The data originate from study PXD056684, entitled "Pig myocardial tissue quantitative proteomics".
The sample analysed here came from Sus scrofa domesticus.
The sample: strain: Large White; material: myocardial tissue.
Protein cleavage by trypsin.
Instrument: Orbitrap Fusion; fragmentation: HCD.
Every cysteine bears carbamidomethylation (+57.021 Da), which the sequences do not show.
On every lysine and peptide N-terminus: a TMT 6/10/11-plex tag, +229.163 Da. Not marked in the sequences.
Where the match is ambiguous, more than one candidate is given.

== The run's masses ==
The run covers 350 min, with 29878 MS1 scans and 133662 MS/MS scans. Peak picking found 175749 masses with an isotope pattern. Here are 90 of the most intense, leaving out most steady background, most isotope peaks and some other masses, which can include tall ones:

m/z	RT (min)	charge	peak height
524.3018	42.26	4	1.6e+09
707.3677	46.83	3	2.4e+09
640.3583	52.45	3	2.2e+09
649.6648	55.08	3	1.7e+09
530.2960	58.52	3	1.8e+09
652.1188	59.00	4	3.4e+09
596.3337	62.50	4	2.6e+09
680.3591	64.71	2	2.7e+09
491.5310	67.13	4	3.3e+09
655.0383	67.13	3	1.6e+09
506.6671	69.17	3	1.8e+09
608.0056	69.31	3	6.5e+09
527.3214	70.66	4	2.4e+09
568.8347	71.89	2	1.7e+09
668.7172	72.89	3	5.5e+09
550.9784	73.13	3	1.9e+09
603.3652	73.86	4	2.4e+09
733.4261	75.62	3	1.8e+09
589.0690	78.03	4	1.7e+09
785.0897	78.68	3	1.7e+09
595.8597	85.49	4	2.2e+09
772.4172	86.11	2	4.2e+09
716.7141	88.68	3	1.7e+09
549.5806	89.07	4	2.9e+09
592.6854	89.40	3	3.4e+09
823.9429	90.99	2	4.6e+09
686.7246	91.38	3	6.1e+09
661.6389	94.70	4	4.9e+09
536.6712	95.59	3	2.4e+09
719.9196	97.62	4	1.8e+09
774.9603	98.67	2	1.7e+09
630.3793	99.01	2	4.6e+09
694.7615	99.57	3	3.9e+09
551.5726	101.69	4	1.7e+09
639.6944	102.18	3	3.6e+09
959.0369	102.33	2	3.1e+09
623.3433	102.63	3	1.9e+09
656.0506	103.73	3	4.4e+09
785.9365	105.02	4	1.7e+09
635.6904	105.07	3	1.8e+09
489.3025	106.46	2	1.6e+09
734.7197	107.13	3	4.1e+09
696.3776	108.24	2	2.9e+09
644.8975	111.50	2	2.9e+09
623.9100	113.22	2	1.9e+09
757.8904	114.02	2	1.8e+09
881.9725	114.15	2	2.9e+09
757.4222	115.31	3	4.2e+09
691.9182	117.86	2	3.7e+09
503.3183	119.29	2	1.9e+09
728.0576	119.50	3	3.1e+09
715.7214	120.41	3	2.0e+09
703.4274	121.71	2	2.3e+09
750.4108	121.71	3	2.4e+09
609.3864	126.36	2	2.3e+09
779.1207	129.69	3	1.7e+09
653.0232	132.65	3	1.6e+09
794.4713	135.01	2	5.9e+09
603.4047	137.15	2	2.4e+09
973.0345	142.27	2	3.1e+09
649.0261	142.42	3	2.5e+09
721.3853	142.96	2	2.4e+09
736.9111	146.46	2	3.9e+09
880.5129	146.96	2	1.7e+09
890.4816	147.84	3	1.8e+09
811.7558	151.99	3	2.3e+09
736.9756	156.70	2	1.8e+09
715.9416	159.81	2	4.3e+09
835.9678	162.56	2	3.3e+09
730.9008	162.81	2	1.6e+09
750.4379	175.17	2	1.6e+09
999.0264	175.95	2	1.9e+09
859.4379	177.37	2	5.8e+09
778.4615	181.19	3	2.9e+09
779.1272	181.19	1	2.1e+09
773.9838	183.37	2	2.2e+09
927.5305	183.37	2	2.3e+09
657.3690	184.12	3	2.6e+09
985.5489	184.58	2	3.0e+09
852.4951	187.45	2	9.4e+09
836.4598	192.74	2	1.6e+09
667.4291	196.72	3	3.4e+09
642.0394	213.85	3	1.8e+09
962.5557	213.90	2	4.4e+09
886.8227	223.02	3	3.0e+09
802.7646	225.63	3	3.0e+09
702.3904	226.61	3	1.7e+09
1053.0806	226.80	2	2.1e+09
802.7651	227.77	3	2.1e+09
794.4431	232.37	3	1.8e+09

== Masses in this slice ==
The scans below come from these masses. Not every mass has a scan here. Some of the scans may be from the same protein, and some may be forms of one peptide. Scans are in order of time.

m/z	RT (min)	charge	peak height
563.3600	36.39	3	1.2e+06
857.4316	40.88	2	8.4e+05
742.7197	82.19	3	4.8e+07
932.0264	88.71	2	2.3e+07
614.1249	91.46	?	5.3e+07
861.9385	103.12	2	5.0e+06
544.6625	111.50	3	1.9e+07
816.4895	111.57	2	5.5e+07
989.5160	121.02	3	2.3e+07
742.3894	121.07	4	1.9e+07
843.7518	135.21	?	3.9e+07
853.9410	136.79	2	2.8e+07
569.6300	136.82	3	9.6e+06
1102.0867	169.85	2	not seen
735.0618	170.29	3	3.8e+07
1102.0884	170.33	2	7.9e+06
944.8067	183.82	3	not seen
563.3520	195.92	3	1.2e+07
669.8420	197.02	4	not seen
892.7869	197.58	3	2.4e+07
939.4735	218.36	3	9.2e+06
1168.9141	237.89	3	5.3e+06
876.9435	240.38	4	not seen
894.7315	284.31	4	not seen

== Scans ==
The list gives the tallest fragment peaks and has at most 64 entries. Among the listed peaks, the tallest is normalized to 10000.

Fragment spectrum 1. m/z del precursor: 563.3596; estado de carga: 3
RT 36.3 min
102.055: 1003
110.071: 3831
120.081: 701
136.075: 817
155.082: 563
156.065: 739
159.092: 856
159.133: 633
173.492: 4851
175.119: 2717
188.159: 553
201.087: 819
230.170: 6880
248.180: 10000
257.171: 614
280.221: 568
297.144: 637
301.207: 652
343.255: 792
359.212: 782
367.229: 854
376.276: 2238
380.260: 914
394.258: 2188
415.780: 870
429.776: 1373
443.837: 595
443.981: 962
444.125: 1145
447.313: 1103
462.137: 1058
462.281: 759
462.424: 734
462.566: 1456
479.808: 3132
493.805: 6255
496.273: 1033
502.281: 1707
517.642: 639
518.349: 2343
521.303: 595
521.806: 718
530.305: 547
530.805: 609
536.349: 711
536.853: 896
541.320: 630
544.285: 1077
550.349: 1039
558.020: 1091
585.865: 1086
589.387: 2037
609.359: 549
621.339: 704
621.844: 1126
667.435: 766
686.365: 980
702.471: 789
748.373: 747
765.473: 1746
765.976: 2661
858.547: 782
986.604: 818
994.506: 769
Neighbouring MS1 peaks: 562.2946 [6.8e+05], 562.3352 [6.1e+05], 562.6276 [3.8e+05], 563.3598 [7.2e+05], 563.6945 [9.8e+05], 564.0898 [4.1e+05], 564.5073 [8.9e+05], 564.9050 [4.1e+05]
Proposed peptide: KGNDIIAAAK - confident, 98%
Protein: Vinculin (VCL, P26234)
Peak identities:
- cleaved tag, 230.170
- y1, 376.276
- y2, 447.313
- b5++, 493.805
- y3, 518.349
- b6++, 550.349
- b7++, 585.865
- y4, 589.387
- y5, 702.471
- b5, 986.604

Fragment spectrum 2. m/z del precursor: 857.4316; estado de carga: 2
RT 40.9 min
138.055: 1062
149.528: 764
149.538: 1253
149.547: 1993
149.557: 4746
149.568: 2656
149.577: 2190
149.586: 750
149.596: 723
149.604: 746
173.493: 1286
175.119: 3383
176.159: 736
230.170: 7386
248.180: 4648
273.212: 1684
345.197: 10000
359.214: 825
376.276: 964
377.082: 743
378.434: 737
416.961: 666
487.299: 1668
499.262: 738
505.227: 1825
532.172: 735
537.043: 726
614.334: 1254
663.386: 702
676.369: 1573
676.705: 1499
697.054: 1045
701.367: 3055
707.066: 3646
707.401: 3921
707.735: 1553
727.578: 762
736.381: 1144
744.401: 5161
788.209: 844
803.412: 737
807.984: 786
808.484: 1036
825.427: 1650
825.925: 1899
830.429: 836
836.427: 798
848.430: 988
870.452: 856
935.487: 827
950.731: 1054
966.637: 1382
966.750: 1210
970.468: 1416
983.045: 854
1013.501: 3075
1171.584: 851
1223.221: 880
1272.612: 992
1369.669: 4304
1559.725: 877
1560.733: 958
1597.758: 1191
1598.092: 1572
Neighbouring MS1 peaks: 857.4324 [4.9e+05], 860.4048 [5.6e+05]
Proposed peptide: DPTASPGDAGEQAIR - confident, 99%
Protein: Vinculin (VCL, P26234)
Peak identities:
- y1, 175.119
- cleaved tag, 230.170
- b1, 345.197
- y4, 487.299
- b4, 614.334
- b5, 701.367
- y7, 744.401
- parent-H2O++, 848.430
- b8, 970.468
- y10, 1013.501
- y13, 1272.612
- y14, 1369.669

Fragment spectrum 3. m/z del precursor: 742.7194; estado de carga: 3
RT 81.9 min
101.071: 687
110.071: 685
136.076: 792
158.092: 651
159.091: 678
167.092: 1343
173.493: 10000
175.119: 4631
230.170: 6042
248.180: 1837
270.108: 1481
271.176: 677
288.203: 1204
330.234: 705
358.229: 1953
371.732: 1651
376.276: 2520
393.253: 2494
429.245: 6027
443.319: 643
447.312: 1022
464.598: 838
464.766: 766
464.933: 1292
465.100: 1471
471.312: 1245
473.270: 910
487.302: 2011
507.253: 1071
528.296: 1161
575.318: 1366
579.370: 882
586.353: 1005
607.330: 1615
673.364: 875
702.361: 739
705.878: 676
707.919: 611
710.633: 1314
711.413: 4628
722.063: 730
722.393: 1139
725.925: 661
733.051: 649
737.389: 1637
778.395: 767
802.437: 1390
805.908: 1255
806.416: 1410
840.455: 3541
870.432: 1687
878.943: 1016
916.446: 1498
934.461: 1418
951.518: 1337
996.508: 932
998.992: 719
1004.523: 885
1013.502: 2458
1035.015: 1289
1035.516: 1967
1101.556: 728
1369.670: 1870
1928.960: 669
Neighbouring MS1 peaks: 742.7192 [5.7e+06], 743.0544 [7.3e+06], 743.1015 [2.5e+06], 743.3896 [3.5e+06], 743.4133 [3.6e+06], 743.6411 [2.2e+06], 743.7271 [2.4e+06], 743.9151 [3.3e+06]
Compared with scan 2, the neutral mass is about 512.29 Da heavier. Recurring here: that scan's y1, y4, y10 and y14.
Proposed peptide: GWLRDPTASPGDAGEQAIR - confident, 99%
Protein: Vinculin (VCL, P26234)
Peak identities:
- immonium Q, 101.071
- y1-NH3, 158.092
- immonium W, 159.091
- y1, 175.119
- cleaved tag, 230.170
- internal PGD, 270.108
- y2-NH3, 271.176
- y2, 288.203
- b4++, 371.732
- b5++, 429.245
- b2, 473.270
- y4, 487.302
- y10++, 507.253
- b7++, 528.296
- b3, 586.353
- b9++, 607.330
- y6, 673.364
- b14++, 805.908
- b14++ isotope, 806.416
- b5-NH3, 840.455
- b15++, 870.432
- y9, 916.446
- b16++, 934.461
- y10, 1013.502
- y14, 1369.670

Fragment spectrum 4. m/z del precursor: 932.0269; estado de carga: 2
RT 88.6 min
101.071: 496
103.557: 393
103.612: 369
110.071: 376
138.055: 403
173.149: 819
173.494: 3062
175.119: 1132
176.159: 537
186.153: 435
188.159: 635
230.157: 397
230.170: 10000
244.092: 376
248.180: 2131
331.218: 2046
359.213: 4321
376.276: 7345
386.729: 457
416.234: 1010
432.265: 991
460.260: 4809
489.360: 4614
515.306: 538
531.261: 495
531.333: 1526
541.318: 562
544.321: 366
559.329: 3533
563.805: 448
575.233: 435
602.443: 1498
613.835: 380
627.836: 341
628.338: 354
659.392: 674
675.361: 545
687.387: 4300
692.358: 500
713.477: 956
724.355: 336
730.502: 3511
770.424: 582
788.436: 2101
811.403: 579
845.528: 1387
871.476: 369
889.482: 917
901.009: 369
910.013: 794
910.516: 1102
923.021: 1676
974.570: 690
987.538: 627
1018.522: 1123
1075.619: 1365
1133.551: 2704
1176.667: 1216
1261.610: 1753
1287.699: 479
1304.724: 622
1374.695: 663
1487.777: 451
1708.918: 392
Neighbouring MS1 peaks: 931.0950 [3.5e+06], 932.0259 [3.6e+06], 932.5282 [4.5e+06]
Proposed peptide: ETVQTTEDQILK - confident, 99%
Protein: Vinculin (VCL, P26234)
Peak identities:
- immonium Q, 101.071
- cleaved tag, 230.170
- internal DQ, 244.092
- a1, 331.218
- b1, 359.213
- y1, 376.276
- a2, 432.265
- b2, 460.260
- y2, 489.360
- a3, 531.333
- b3-H2O, 541.318
- b3, 559.329
- y3, 602.443
- a4, 659.392
- b4, 687.387
- y4-NH3, 713.477
- y4, 730.502
- b5-H2O, 770.424
- b5, 788.436
- y5, 845.528
- b6-H2O, 871.476
- b6, 889.482
- parent-H2O++, 923.021
- y6, 974.570
- b7, 1018.522
- y7, 1075.619
- b8, 1133.551
- y8, 1176.667
- b9, 1261.610
- y9-NH3, 1287.699
- y9, 1304.724
- b10, 1374.695
- b11, 1487.777

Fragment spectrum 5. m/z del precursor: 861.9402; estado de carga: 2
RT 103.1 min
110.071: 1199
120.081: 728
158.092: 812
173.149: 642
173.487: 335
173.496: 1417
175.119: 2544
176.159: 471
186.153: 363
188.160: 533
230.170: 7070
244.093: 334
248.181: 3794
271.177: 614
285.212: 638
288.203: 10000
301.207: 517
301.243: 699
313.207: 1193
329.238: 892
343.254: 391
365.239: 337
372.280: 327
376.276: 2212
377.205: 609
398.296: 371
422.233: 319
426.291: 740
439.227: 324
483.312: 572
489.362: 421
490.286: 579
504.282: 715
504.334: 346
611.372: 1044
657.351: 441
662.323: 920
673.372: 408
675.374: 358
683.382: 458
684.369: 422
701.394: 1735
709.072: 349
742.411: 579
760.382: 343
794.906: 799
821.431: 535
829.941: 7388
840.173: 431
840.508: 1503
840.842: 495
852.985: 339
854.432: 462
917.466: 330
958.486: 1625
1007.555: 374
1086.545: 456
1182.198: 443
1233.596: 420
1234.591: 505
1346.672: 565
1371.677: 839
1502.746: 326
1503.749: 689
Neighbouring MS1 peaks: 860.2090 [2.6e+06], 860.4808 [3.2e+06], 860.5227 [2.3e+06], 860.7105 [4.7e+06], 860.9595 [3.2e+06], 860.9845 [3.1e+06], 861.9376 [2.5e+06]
Proposed peptide: M[Oxidation]LGQMTDQVADLR - confident, 99%
Protein: Vinculin (VCL, P26234)
Peak identities:
- y1-NH3, 158.092
- y1, 175.119
- cleaved tag, 230.170
- y2-NH3, 271.177
- y2, 288.203
- b1, 377.205
- b2-CH4SO, 426.291
- b3-CH4SO, 483.312
- b2, 490.286
- b4-CH4SO, 611.372
- b4, 675.374
- y6-H2O, 683.382
- y6-NH3, 684.369
- y6, 701.394
- b5-CH4SO, 742.411
- parent-CH4SO++, 829.941
- y8, 917.466
- b7-CH4SO, 958.486
- b8-CH4SO, 1086.545
- y11, 1233.596
- y11 isotope, 1234.591
- y12, 1346.672
- b11-CH4SO, 1371.677

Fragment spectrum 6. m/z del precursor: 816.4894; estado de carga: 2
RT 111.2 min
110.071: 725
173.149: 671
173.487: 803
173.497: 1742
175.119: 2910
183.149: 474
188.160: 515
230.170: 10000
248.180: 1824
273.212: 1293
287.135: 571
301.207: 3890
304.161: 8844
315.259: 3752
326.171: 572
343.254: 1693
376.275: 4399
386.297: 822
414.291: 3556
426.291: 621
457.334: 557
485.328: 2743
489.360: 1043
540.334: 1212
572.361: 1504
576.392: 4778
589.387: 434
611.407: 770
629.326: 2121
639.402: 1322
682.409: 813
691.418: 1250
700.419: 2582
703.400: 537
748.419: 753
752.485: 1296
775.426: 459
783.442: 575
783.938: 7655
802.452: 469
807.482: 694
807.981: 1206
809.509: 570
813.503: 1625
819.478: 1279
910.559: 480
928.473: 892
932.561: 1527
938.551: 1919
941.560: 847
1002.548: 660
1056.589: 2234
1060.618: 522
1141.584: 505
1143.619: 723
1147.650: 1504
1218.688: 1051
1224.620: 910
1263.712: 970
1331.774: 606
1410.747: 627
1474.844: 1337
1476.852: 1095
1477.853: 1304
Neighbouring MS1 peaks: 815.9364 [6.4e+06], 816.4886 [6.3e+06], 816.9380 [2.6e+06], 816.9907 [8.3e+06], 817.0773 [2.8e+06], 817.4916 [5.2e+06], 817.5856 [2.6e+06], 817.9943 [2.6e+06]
Proposed peptide: ALASQLQDSLK - confident, 99%
Protein: Vinculin (VCL, P26234)
Peak identities:
- cleaved tag, 230.170
- a1, 273.212
- internal ASQ, 287.135
- b1, 301.207
- y1, 376.275
- a2, 386.297
- b2, 414.291
- a3, 457.334
- b3, 485.328
- y2, 489.360
- b4, 572.361
- y3, 576.392
- b5-H2O, 682.409
- y4, 691.418
- b5, 700.419
- y5-NH3, 802.452
- parent-H2O++, 807.482
- parent-NH3++, 807.981
- b6, 813.503
- y5, 819.478
- y6, 932.561
- b7, 941.560
- b8, 1056.589
- y7, 1060.618
- b9, 1143.619
- y8, 1147.650
- y9, 1218.688
- y10, 1331.774
Looks chimeric with: IM[Oxidation]NVIGEPIDER, 2+, precursor 815.94. Ions: y1 175.119, y2 304.161, y5 629.326, b4 703.400, y8 928.473, b7 1002.548, y10 1141.584

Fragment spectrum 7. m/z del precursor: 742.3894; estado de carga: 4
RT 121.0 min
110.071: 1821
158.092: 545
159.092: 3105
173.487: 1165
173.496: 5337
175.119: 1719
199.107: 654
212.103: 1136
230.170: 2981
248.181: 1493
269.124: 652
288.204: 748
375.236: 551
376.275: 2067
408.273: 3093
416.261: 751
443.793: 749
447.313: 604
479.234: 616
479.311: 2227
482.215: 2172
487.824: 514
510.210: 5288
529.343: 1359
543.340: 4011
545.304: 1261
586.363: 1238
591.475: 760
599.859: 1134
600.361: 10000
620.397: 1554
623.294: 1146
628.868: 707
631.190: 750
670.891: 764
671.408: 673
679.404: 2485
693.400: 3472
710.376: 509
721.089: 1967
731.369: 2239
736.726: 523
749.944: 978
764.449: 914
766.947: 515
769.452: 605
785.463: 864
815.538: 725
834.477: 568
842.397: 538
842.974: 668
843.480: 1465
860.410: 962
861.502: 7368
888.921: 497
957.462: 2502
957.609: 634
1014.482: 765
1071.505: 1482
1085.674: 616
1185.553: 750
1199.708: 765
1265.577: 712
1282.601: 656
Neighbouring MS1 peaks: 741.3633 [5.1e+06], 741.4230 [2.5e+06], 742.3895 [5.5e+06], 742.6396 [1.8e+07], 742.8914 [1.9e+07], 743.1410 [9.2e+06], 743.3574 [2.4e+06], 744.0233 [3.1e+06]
Proposed peptide: KIDAAQNWLADPNGGPEGEEQIR - confident, 99%
Protein: Vinculin (VCL, P26234)
Peak identities:
- y1-NH3, 158.092
- immonium W, 159.092
- y1, 175.119
- internal PN, 212.103
- cleaved tag, 230.170
- internal PNG, 269.124
- y2, 288.204
- b3++, 408.273
- y3, 416.261
- b4++, 443.793
- y8++, 479.234
- b5++, 479.311
- b6++, 543.340
- y4, 545.304
- b7++, 600.361
- b8++, 693.400
- y6, 731.369
- b9++, 749.944
- b10++, 785.463
- b3, 815.538
- y7-H2O, 842.397
- b11++, 842.974
- y7, 860.410
- y8, 957.462
- b5, 957.609
- y9, 1014.482
- y10, 1071.505
- b6, 1085.674
- y11, 1185.553
- b7, 1199.708
- y12-NH3, 1265.577
- y12, 1282.601

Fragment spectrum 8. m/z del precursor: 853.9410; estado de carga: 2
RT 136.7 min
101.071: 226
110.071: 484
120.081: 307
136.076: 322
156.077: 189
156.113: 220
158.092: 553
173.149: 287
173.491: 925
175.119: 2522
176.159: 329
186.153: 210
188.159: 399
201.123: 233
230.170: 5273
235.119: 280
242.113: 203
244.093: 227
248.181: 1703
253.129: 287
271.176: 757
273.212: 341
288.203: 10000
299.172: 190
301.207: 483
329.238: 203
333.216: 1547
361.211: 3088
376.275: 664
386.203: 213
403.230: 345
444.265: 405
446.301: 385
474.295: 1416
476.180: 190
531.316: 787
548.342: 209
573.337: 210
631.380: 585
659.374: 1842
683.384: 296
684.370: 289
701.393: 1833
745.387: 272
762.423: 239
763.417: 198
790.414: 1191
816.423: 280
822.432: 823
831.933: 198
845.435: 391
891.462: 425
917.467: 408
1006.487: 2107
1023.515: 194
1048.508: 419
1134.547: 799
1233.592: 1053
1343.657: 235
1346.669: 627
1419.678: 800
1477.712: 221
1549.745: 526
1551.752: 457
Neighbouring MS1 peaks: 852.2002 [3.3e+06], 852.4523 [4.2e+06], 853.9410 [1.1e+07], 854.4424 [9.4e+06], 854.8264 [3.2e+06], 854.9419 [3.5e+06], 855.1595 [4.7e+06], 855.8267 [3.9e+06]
Relative to scan 5, this peptide measures about 16.00 Da lighter. Shared peaks include scan 5's y1, y2, y6, y8, y11 and y12. Shifted by that mass: scan 5's b1 to 361.211, b2 to 474.295, b4 to 659.374.
Proposed peptide: MLGQMTDQVADLR - confident, 99%
Protein: Vinculin (VCL, P26234)
Peak identities:
- immonium Q, 101.071
- y1-NH3, 158.092
- y1, 175.119
- cleaved tag, 230.170
- internal DQ, 244.093
- y2-NH3, 271.176
- y2, 288.203
- internal LGQ, 299.172
- a1, 333.216
- b1, 361.211
- y3-NH3, 386.203
- y3, 403.230
- a2, 446.301
- b2, 474.295
- internal QMTD, 476.180
- b3, 531.316
- y5, 573.337
- a4, 631.380
- b4, 659.374
- y6-H2O, 683.384
- y6-NH3, 684.370
- y6, 701.393
- a5, 762.423
- b5, 790.414
- y7, 816.423
- parent-NH3++, 845.435
- b6, 891.462
- y8, 917.467
- b7, 1006.487
- y9, 1048.508
- b8, 1134.547
- y11, 1233.592
- y12, 1346.669
- b11, 1419.678

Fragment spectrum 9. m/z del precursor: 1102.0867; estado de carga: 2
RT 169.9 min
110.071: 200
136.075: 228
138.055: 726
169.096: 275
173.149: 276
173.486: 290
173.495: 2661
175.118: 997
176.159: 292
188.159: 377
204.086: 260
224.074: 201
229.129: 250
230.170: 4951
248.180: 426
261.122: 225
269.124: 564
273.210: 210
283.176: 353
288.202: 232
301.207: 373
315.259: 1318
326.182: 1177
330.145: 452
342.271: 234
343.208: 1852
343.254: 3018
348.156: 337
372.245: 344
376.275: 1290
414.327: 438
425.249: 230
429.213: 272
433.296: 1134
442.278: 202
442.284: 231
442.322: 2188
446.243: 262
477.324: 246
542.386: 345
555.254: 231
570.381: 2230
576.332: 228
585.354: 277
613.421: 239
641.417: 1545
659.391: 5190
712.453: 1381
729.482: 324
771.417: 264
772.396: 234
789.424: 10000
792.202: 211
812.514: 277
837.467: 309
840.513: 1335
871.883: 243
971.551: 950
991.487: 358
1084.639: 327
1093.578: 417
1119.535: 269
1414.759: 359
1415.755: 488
Proposed peptide: LVQAAQMLQSDPYSVPAR - confident, 99%
Protein: Vinculin (VCL, P26234)
Peak identities:
- immonium Y, 136.075
- internal PA, 169.096
- y1, 175.118
- y2-NH3, 229.129
- cleaved tag, 230.170
- internal PY, 261.122
- a1, 315.259
- y3-NH3, 326.182
- internal PYS-H2O, 330.145
- y3, 343.208
- b1, 343.254
- internal PYS, 348.156
- a2, 414.327
- y4-NH3, 425.249
- y4, 442.278
- b2, 442.322
- a3, 542.386
- b3, 570.381
- a4, 613.421
- b4, 641.417
- b5, 712.453
- y7-H2O, 771.417
- y7-NH3, 772.396
- y7, 789.424
- a6, 812.514
- b6, 840.513
- b7, 971.551
- y9, 991.487
- b8, 1084.639
- parent-NH3++, 1093.578
- y10, 1119.535
- b11, 1414.759
- b11 isotope, 1415.755

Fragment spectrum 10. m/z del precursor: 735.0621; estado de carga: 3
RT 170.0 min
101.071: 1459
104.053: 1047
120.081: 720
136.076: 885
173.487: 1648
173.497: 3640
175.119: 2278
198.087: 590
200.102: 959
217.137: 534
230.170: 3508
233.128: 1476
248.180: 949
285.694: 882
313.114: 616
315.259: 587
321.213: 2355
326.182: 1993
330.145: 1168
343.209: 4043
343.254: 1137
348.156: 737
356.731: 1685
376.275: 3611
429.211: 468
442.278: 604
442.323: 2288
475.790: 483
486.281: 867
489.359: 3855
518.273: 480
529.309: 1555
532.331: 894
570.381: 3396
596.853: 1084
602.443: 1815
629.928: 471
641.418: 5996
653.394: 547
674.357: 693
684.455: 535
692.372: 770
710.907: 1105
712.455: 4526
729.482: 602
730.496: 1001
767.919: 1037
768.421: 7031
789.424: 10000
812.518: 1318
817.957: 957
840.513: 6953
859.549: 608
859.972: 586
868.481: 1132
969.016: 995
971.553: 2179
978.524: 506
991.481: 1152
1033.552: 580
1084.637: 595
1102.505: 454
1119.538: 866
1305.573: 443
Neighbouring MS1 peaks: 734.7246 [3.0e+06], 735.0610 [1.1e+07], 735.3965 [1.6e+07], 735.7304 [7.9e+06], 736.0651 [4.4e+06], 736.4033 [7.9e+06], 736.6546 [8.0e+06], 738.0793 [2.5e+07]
The same neutral mass as scan 9, in a different charge state and at about the same time. The peaks in common include scan 9's b7, b8, y1, y3, y4, y7, y9 and y10.
Proposed peptide: LVQAAQMLQSDPYSVPAR - confident, 99%
Protein: Vinculin (VCL, P26234)
Peak identities:
- immonium Q, 101.071
- immonium M, 104.053
- immonium Y, 136.076
- y1, 175.119
- internal QA, 200.102
- cleaved tag, 230.170
- a1, 315.259
- y3-NH3, 326.182
- internal PYS-H2O, 330.145
- y3, 343.209
- b1, 343.254
- internal PYS, 348.156
- y4, 442.278
- b2, 442.323
- y5, 529.309
- b3, 570.381
- b4, 641.418
- y6-H2O, 674.357
- y6, 692.372
- b5, 712.455
- y7, 789.424
- a6, 812.518
- b6, 840.513
- b7, 971.553
- y9, 991.481
- b8, 1084.637
- y10-NH3, 1102.505
- y10, 1119.538

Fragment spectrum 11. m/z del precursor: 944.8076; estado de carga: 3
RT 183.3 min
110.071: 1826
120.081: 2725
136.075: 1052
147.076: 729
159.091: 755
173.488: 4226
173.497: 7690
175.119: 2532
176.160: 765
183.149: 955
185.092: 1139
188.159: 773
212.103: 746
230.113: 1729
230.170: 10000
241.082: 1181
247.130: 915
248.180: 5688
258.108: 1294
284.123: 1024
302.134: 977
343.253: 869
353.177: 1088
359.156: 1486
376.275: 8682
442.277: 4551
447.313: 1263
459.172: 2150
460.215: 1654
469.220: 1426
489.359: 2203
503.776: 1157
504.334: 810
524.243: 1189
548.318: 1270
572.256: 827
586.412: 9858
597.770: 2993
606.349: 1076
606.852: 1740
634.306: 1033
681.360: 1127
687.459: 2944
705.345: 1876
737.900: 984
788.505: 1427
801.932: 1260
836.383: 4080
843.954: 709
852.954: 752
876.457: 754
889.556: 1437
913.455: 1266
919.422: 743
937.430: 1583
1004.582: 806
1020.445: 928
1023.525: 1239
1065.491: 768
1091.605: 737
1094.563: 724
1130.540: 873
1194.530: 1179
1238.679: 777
Proposed peptide: M[Oxidation]QEAMTQEVSDVFSDTTTPIK - confident, 99%
Protein: Vinculin (VCL, P26234)
Peak identities:
- immonium F, 120.081
- cleaved tag, 230.170
- internal VSD-H2O, 284.123
- internal VSD, 302.134
- internal TQE, 359.156
- y1, 376.275
- y2, 489.359
- y3, 586.412
- b3, 634.306
- y4, 687.459
- b4, 705.345
- y5, 788.505
- b5, 836.383
- y6, 889.556
- b6-H2O, 919.422
- b6, 937.430
- y7, 1004.582
- b7, 1065.491
- y8, 1091.605
- b8-CH4SO, 1130.540
- b8, 1194.530
- y9, 1238.679

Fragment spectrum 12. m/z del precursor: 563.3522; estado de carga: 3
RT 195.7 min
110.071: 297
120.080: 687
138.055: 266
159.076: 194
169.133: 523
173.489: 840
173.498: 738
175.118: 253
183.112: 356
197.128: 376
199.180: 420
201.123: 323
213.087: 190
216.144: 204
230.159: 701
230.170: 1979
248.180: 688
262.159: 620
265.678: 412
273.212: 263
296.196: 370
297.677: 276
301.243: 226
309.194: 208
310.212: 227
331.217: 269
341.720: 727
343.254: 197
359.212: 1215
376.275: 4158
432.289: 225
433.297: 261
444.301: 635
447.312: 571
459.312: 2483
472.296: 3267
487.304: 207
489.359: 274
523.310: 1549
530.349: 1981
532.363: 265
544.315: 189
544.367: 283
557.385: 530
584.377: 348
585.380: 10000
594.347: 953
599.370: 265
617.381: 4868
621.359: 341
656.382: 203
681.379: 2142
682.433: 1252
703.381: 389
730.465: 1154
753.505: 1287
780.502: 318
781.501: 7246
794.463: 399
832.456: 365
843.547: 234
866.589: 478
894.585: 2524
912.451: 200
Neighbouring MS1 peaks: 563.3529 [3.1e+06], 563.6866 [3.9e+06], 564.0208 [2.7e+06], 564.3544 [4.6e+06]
Proposed peptide: ELLPVLISAM[Oxidation]K - confident, 99%
Protein: Vinculin (VCL, P26234)
Peak identities:
- internal SA, 159.076
- internal PV-CO, 169.133
- internal IS-H2O, 183.112
- internal PV, 197.128
- internal IS, 201.123
- y2-CH4SO++, 230.159
- cleaved tag, 230.170
- y2++, 262.159
- y3-CH4SO++, 265.678
- y3++, 297.677
- internal LPV, 310.212
- a1, 331.217
- b1, 359.212
- y1, 376.275
- a2, 444.301
- y2-CH4SO, 459.312
- b2, 472.296
- y2, 523.310
- y3-CH4SO, 530.349
- a3, 557.385
- b3, 585.380
- y3, 594.347
- y4-CH4SO, 617.381
- y4, 681.379
- b4, 682.433
- y5-CH4SO, 730.465
- a5, 753.505
- b5, 781.501
- y5, 794.463
- y6-CH4SO, 843.547
- a6, 866.589
- b6, 894.585

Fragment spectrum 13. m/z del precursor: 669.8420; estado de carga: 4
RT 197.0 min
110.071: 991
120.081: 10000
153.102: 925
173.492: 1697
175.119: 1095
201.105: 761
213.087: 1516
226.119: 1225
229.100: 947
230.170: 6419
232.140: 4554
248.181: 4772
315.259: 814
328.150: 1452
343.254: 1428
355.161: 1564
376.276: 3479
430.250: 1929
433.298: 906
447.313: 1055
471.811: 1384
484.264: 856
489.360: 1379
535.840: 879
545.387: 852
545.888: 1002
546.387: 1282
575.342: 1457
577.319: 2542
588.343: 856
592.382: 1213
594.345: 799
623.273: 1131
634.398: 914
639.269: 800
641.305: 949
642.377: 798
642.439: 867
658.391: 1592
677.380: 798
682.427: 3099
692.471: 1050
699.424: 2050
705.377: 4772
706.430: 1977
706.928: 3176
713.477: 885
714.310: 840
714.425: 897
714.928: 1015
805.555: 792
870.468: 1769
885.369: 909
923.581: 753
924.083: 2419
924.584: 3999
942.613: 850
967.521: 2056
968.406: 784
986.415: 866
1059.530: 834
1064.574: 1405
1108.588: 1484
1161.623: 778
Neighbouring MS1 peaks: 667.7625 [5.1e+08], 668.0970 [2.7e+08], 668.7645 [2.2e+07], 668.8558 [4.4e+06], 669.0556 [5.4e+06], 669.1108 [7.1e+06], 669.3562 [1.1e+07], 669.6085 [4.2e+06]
Proposed peptide: EAFQPQEPDFPPPPPDLEQLR - confident, 99%
Protein: Vinculin (VCL, P26234)
Peak identities:
- immonium F, 120.081
- y1, 175.119
- cleaved tag, 230.170
- internal PQE, 355.161
- b2, 430.250
- y8++, 484.264
- b3, 577.319
- y5, 658.391
- a4, 677.380
- b4, 705.377
- internal PQEPDF, 714.310
- y7, 870.468
- y8, 967.521
- b7, 1059.530
- y9, 1064.574
- y10, 1161.623

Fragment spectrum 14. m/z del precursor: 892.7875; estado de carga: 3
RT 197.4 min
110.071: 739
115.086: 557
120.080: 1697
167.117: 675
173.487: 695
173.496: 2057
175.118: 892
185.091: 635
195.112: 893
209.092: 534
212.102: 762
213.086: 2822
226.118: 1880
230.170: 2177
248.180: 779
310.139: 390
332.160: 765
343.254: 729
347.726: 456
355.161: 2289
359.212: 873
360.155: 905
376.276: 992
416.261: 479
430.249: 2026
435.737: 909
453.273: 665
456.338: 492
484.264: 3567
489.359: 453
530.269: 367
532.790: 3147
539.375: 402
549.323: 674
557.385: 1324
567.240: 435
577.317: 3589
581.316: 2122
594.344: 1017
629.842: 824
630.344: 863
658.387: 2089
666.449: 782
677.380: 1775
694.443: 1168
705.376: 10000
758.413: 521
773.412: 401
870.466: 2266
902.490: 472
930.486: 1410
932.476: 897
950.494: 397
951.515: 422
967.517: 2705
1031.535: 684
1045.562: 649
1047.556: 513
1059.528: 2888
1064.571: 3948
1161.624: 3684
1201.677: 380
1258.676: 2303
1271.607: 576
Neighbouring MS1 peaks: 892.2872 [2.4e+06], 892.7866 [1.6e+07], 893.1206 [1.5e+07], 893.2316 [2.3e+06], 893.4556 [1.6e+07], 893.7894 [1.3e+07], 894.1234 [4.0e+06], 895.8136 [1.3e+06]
The same neutral mass as scan 13, in a different charge state and at about the same time. Recurring here: scan 13's b7, y1, y5, y7, y8, y8++, y9 and y10.
Proposed peptide: EAFQPQEPDFPPPPPDLEQLR - confident, 99%
Protein: Vinculin (VCL, P26234)
Peak identities:
- immonium F, 120.080
- internal PP-CO, 167.117
- y1, 175.118
- internal PD-CO, 185.091
- internal PP, 195.112
- internal PD, 213.086
- internal QP, 226.118
- cleaved tag, 230.170
- internal PPD, 310.139
- internal PQE, 355.161
- b1, 359.212
- internal PDF, 360.155
- y3, 416.261
- b2, 430.249
- y7++, 435.737
- y8++, 484.264
- y9++, 532.790
- a3, 549.323
- internal PQEPD, 567.240
- b3, 577.317
- y10++, 581.316
- y11++, 629.842
- y11++ isotope, 630.344
- y5, 658.387
- a4, 677.380
- b4, 705.376
- y6, 773.412
- y7, 870.466
- a6, 902.490
- b6, 930.486
- y8-NH3, 950.494
- y8, 967.517
- a7, 1031.535
- b7, 1059.528
- y9, 1064.571
- y10, 1161.624
- y11, 1258.676
- b9, 1271.607

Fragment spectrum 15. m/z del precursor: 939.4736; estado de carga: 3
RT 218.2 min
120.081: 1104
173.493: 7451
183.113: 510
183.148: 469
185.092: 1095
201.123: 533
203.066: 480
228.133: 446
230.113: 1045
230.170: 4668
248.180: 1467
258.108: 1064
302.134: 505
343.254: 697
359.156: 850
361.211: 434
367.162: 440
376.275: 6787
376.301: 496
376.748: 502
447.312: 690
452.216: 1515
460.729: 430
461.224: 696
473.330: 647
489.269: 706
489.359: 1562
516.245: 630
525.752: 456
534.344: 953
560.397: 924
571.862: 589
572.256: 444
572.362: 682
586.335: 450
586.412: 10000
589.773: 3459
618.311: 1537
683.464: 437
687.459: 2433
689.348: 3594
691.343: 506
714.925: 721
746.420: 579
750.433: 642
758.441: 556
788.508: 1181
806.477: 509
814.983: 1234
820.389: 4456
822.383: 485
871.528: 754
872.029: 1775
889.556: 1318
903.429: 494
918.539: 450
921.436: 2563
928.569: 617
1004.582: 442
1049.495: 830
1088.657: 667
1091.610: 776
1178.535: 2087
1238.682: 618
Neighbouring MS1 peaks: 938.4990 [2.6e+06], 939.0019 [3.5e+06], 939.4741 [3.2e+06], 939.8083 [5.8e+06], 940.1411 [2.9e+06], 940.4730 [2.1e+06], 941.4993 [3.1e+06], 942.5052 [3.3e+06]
Compared with scan 11, the neutral mass is about 16.00 Da lighter. The peaks in common include that scan's y2, y3, y4, y5, y6, y7, y8 and y9. Shifted by that mass: scan 11's b3 to 618.311, b4 to 689.348, b5 to 820.389, b6 to 921.436, b7 to 1049.495.
Proposed peptide: MQEAMTQEVSDVFSDTTTPIK - confident, 99%
Protein: Vinculin (VCL, P26234)
Peak identities:
- immonium F, 120.081
- internal SD, 203.066
- internal TQ, 230.113
- cleaved tag, 230.170
- internal QE, 258.108
- internal VSD, 302.134
- internal TQE, 359.156
- b1, 361.211
- y1, 376.275
- b2, 489.269
- y2, 489.359
- y3, 586.412
- b3, 618.311
- y4, 687.459
- b4, 689.348
- y5, 788.508
- b5, 820.389
- y6, 889.556
- b6-H2O, 903.429
- b6, 921.436
- y7, 1004.582
- b7, 1049.495
- y8, 1091.610
- b8, 1178.535
- y9, 1238.682

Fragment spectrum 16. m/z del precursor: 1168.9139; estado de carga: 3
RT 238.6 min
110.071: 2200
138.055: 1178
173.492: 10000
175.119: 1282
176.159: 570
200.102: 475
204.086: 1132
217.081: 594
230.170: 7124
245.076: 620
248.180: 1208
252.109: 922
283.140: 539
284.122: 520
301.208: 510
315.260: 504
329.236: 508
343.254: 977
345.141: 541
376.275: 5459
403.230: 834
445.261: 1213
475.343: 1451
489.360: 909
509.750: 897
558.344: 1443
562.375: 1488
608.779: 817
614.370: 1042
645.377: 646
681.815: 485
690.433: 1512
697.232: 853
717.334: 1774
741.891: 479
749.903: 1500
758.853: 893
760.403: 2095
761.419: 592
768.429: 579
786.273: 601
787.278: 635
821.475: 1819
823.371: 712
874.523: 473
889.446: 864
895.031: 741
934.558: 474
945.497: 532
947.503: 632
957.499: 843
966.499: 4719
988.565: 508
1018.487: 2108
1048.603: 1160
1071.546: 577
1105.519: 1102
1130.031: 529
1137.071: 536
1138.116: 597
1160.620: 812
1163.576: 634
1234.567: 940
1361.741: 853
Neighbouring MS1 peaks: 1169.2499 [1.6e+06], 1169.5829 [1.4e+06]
Proposed peptide: TNISDEESEQATEMLVHNAQNLMQSVK - confident, 99%
Protein: Vinculin (VCL, P26234)
Peak identities:
- immonium H, 110.071
- cleaved tag, 230.170
- internal SEQ, 345.141
- y1, 376.275
- b2, 445.261
- y2, 475.343
- b3, 558.344
- y3, 562.375
- b4, 645.377
- y4, 690.433
- y11++, 749.903
- b5, 760.403
- y5, 821.475
- b6, 889.446
- y6, 934.558
- b7, 1018.487
- y7, 1048.603
- b8, 1105.519
- b9, 1234.567
- y10, 1361.741

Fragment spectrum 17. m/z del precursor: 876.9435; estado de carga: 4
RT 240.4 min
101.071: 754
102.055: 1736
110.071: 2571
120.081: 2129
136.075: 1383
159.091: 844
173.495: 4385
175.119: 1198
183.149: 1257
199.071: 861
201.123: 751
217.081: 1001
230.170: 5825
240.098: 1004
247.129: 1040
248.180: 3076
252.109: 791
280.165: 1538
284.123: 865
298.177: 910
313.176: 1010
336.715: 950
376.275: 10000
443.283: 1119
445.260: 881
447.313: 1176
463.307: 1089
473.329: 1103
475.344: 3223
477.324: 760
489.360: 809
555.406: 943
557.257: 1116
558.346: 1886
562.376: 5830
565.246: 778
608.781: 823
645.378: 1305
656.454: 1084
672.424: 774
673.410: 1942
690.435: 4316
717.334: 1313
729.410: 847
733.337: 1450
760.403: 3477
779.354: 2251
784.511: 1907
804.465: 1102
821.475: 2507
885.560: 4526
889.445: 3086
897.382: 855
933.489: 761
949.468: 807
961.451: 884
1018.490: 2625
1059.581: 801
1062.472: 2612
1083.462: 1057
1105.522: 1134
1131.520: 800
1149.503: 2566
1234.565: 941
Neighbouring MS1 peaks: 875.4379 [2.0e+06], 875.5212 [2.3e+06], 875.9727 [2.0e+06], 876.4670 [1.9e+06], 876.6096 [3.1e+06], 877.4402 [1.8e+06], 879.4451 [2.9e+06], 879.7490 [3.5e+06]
Same neutral mass as scan 16, in a different charge state, but 2 min later. Recurring here: that scan's b7, b8, b9, y1, y2, y3, y4 and y5.
Proposed peptide: TNISDEESEQATEMLVHNAQNLMQSVK - probable, 90%
Protein: Vinculin (VCL, P26234)
Peak identities:
- immonium Q, 101.071
- immonium E, 102.055
- immonium H, 110.071
- internal ES-H2O, 199.071
- internal IS, 201.123
- internal ES, 217.081
- cleaved tag, 230.170
- internal HN, 252.109
- y4-H2O++, 336.715
- y1, 376.275
- b2, 445.260
- y2, 475.344
- b3, 558.346
- y3, 562.376
- b4, 645.378
- y4-H2O, 672.424
- y4-NH3, 673.410
- y4, 690.435
- b5, 760.403
- y5, 821.475
- b6, 889.445
- b7, 1018.490
- b8, 1105.522
- b9, 1234.565

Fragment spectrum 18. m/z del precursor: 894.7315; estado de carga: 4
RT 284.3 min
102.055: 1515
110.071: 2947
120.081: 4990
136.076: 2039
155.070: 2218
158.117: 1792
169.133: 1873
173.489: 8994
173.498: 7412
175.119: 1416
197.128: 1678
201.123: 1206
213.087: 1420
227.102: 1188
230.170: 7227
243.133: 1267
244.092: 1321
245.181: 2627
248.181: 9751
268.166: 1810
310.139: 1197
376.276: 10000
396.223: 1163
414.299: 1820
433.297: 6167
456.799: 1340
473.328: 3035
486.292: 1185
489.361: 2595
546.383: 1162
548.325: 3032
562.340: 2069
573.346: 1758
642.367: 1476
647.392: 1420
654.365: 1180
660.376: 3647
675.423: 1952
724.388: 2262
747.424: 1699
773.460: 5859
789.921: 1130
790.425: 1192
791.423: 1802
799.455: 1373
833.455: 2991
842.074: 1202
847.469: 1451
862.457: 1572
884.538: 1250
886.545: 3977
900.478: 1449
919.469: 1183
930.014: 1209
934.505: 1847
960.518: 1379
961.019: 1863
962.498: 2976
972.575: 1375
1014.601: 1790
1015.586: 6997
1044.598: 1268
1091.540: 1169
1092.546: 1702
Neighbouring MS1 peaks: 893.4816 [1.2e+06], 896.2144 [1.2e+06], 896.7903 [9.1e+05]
Proposed peptide: TIESILEPVAQQISHLVIM[Oxidation]HEEGEVDGK - confident, 99%
Protein: Vinculin (VCL, P26234)
Peak identities:
- immonium E, 102.055
- immonium H, 110.071
- cleaved tag, 230.170
- internal PVA, 268.166
- y1, 376.276
- internal PVAQ, 396.223
- y2, 433.297
- y3, 548.325
- b3, 573.346
- b4-H2O, 642.367
- y4, 647.392
- b4, 660.376
- b5, 773.460
- y6, 833.455
- b6, 886.545
- y14++, 919.469
- b15-NH3++, 930.014
- y7, 962.498
- b7, 1015.586
- b17++, 1044.598
- y8, 1091.540

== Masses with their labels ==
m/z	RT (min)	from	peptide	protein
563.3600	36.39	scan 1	KGNDIIAAAK	VCL
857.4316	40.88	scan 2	DPTASPGDAGEQAIR	VCL
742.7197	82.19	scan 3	GWLRDPTASPGDAGEQAIR	VCL
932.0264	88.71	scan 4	ETVQTTEDQILK	VCL
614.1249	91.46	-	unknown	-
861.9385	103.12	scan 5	M[Oxidation]LGQMTDQVADLR	VCL
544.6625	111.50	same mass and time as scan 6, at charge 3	ALASQLQDSLK	VCL
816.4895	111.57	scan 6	ALASQLQDSLK	VCL
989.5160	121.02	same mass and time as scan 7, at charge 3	KIDAAQNWLADPNGGPEGEEQIR	VCL
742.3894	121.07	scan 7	KIDAAQNWLADPNGGPEGEEQIR	VCL
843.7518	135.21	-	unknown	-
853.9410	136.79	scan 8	MLGQMTDQVADLR	VCL
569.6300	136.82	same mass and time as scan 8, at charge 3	MLGQMTDQVADLR	VCL
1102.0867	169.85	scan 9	LVQAAQMLQSDPYSVPAR	VCL
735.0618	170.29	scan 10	LVQAAQMLQSDPYSVPAR	VCL
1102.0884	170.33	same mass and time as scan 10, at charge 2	LVQAAQMLQSDPYSVPAR	VCL
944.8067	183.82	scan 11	M[Oxidation]QEAMTQEVSDVFSDTTTPIK	VCL
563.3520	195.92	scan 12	ELLPVLISAM[Oxidation]K	VCL
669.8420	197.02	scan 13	EAFQPQEPDFPPPPPDLEQLR	VCL
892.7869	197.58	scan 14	EAFQPQEPDFPPPPPDLEQLR	VCL
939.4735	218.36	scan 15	MQEAMTQEVSDVFSDTTTPIK	VCL
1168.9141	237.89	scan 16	TNISDEESEQATEMLVHNAQNLMQSVK	VCL
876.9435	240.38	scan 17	TNISDEESEQATEMLVHNAQNLMQSVK	VCL
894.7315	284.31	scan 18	TIESILEPVAQQISHLVIM[Oxidation]HEEGEVDGK	VCL

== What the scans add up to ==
- Scans 1, 2, 3, 4, 5, 6, 7, 8, 9, 10, 11, 12, 13, 14, 15, 16, 17 and 18: 13 peptides of Vinculin (VCL, P26234). These scans cover residues 8-35, 60-71, 88-105, 200-210, 283-301, 328-340, 388-410, 572-582, 588-608, 834-854, 984-993 and 1078-1104 of its 1135 residues.